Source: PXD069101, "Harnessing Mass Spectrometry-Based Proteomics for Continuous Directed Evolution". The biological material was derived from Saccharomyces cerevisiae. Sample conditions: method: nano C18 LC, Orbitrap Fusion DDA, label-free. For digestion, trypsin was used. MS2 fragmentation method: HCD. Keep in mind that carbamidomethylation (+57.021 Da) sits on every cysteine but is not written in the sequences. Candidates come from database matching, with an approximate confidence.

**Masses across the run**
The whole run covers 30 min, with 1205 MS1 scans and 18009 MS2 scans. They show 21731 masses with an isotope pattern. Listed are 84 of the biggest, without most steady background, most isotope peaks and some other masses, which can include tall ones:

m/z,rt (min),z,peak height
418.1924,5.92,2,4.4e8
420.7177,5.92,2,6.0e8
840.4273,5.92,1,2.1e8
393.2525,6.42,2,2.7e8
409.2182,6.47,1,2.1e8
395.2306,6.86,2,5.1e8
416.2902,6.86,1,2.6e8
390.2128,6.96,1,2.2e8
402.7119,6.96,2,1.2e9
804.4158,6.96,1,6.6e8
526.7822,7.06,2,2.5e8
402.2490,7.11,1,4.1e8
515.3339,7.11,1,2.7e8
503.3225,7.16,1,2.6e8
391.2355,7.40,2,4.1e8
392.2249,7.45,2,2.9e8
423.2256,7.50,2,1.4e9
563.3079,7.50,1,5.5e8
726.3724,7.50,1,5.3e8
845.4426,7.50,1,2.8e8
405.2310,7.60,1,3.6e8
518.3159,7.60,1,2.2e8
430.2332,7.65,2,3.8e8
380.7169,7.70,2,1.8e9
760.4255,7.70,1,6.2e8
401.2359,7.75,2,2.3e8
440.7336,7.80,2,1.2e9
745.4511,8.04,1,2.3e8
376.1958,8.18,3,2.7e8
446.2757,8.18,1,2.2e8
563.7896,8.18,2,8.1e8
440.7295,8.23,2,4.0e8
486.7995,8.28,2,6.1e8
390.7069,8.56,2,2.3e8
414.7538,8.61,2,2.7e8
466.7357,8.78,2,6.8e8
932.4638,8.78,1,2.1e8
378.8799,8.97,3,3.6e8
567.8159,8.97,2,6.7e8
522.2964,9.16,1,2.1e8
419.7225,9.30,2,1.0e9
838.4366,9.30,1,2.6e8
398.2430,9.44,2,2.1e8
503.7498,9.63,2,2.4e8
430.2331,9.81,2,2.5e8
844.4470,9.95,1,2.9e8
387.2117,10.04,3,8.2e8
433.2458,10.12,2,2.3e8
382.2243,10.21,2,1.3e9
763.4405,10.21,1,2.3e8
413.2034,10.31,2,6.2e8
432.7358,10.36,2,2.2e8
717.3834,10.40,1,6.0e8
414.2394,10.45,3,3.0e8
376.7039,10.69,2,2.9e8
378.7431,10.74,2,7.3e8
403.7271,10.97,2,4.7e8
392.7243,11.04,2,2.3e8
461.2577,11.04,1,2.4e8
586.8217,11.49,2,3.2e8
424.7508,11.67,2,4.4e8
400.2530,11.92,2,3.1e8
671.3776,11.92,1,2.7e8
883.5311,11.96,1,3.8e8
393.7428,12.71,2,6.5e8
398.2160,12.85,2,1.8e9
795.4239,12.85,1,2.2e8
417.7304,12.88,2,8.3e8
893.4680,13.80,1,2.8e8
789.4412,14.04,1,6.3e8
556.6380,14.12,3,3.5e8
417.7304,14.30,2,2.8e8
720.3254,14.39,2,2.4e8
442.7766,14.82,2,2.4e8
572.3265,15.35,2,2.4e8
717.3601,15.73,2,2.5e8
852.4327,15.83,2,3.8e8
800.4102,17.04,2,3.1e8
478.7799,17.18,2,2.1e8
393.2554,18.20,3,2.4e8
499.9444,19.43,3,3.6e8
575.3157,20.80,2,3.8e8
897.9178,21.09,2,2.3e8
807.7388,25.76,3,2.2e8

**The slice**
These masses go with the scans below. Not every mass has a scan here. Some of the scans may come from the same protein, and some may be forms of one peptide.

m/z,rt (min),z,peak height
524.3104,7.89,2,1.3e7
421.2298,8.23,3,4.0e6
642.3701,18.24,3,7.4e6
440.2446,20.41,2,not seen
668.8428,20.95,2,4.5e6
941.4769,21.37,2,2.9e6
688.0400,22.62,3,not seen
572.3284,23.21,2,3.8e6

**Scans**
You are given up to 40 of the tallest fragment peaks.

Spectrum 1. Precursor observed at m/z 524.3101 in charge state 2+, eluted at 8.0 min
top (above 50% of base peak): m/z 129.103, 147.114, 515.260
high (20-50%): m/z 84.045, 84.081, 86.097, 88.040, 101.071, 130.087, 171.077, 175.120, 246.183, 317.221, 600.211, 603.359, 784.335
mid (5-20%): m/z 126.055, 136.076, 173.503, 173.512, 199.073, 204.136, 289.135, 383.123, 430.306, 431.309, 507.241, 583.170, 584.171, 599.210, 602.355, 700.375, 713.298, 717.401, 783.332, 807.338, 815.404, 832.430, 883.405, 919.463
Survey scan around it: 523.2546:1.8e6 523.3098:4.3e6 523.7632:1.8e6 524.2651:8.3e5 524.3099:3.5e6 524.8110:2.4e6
ID: unidentified

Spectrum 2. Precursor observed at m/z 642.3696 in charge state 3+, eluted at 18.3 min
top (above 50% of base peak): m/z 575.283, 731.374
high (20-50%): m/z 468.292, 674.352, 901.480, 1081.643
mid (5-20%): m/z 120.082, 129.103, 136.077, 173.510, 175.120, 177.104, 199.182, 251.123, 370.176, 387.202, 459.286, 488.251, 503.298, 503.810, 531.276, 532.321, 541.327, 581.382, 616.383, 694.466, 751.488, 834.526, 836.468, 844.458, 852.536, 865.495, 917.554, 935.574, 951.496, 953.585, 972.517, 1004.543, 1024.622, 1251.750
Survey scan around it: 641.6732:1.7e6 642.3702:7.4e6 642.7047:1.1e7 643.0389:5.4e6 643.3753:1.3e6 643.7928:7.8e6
ID: IRPTLIGTTAGLGVSTPDR (prob. 99%)
Protein: Branched-chain-amino-acid aminotransferase, cytosolic (BAT2, P47176)
Identified fragments: 175.120 y1 | 370.176 y3-NH3 | 387.202 y3 | 468.292 b4 | 488.251 y4 | 503.810 b10-H2O++ | 532.321 b11-H2O++ | 541.327 b11++ | 575.283 y5 | 581.382 b5 | 674.352 y6 | 694.466 b6 | 731.374 y7 | 751.488 b7 | 834.526 b8-H2O | 844.458 y8 | 852.536 b8 | 901.480 y9 | 935.574 b9-H2O | 953.585 b9 | 972.517 y10 | 1024.622 b10 | 1081.643 b11 | 1251.750 b13

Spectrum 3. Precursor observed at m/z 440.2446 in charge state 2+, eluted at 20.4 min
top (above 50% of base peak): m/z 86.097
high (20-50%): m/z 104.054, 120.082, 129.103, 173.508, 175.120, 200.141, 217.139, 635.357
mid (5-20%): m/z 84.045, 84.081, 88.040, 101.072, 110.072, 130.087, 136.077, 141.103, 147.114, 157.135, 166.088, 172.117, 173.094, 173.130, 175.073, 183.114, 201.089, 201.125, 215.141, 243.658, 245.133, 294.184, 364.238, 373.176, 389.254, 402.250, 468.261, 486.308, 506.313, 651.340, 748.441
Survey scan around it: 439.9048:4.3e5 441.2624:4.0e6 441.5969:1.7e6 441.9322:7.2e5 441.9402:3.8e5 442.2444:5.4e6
ID: MLEALFR (prob. 90%)
Protein: UBX domain-containing protein 7 (UBX7, P38349)
Identified fragments: 84.045 immonium E-H2O | 86.097 immonium L/I | 104.054 immonium M | 120.082 immonium F | 173.094 internal EA-CO | 175.120 y1 | 201.089 internal EA | 217.139 a2 | 245.133 b2 | 506.313 y4 | 635.357 y5 | 748.441 y6

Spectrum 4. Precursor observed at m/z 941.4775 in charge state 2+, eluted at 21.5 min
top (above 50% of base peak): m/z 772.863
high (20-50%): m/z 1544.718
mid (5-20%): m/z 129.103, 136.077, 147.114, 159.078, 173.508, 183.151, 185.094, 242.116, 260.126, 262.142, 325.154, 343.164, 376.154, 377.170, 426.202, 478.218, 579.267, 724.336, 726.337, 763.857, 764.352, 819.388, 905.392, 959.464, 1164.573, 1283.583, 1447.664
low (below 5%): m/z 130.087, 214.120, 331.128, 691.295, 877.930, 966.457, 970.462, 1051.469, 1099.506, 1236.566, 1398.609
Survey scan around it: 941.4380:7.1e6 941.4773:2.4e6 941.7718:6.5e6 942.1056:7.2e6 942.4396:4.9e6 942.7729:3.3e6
ID: QFESLLLQNDYQNAAK (prob. 60%)
Protein: Clathrin heavy chain (CHC1, P22137), if the peptide is right
Identified fragments: 129.103 y1-H2O | 130.087 y1-NH3 | 136.077 immonium Y | 147.114 y1 | 1051.469 y9 | 1164.573 y10

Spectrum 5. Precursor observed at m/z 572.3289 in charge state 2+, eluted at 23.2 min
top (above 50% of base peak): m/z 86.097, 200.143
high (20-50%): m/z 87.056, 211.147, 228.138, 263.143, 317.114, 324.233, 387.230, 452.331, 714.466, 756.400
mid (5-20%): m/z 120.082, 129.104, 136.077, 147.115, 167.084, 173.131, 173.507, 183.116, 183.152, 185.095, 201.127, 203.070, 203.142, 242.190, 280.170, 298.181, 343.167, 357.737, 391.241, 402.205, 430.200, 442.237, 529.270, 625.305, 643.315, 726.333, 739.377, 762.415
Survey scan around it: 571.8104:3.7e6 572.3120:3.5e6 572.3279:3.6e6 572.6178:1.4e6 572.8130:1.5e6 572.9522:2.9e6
ID: SDNLPLIKPF (prob. 99%)
Protein: Clathrin heavy chain (CHC1, P22137)
Identified fragments: 86.097 immonium L/I | 87.056 immonium N | 120.082 immonium F | 203.070 b2 | 263.143 y2 | 317.114 b3 | 324.233 internal LPL | 343.167 internal DNL | 357.737 y6++ | 391.241 y3 | 402.205 a4 | 430.200 b4 | 452.331 internal PLIK | 714.466 y6

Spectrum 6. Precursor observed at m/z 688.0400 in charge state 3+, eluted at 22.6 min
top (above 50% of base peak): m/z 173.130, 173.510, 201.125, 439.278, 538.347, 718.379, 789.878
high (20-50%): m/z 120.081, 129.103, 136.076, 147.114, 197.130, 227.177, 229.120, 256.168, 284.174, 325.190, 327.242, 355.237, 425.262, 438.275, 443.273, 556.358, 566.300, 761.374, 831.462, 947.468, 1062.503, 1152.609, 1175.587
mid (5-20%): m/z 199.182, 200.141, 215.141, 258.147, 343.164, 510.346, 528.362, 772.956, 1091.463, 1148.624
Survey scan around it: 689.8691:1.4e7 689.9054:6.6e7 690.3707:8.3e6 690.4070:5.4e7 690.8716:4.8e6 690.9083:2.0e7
ID: QLLNDLNVNNDAEVLIHK (prob. 90%)
Protein: Peroxisomal membrane protein PEX25 (PEX25, Q02969)
Identified fragments: 129.103 y1-H2O | 147.114 y1 | 284.174 y2 | 327.242 a3 | 355.237 b3 | 510.346 y4 | 566.300 b5-H2O | 1152.609 y10

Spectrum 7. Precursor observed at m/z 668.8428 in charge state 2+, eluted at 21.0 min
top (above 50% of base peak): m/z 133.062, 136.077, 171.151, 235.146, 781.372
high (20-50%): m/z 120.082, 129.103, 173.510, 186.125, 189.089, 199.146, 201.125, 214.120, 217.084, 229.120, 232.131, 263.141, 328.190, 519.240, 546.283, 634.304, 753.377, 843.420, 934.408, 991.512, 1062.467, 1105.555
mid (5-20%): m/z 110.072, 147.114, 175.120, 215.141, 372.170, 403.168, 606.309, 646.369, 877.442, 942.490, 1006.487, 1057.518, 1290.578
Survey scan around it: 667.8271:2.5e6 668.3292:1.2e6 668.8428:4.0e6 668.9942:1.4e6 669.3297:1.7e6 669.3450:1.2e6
ID: YVYAHFPINVN (prob. 99%)
Protein: Large ribosomal subunit protein uL6A (RPL9A, P05738) (or a close relative)
Identified fragments: 110.072 immonium H | 120.082 immonium F | 133.062 y1 | 136.077 immonium Y | 214.120 y2-H2O | 232.131 y2 | 235.146 a2 | 263.141 b2 | 372.170 internal YAH | 519.240 internal YAHF | 606.309 a5 | 634.304 b5 | 753.377 a6 | 781.372 b6 | 991.512 b8 | 1057.518 y9-NH3 | 1105.555 b9

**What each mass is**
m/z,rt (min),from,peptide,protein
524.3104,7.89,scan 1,unknown,-
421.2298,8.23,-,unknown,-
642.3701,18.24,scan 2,IRPTLIGTTAGLGVSTPDR,BAT2
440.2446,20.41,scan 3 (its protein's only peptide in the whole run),MLEALFR,UBX7 (rests on one peptide)
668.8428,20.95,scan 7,YVYAHFPINVN,RPL9A (or a close relative)
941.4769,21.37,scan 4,QFESLLLQNDYQNAAK (uncertain),"CHC1, if the peptide is right"
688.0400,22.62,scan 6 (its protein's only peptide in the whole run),QLLNDLNVNNDAEVLIHK,PEX25 (rests on one peptide)
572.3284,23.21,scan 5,SDNLPLIKPF,CHC1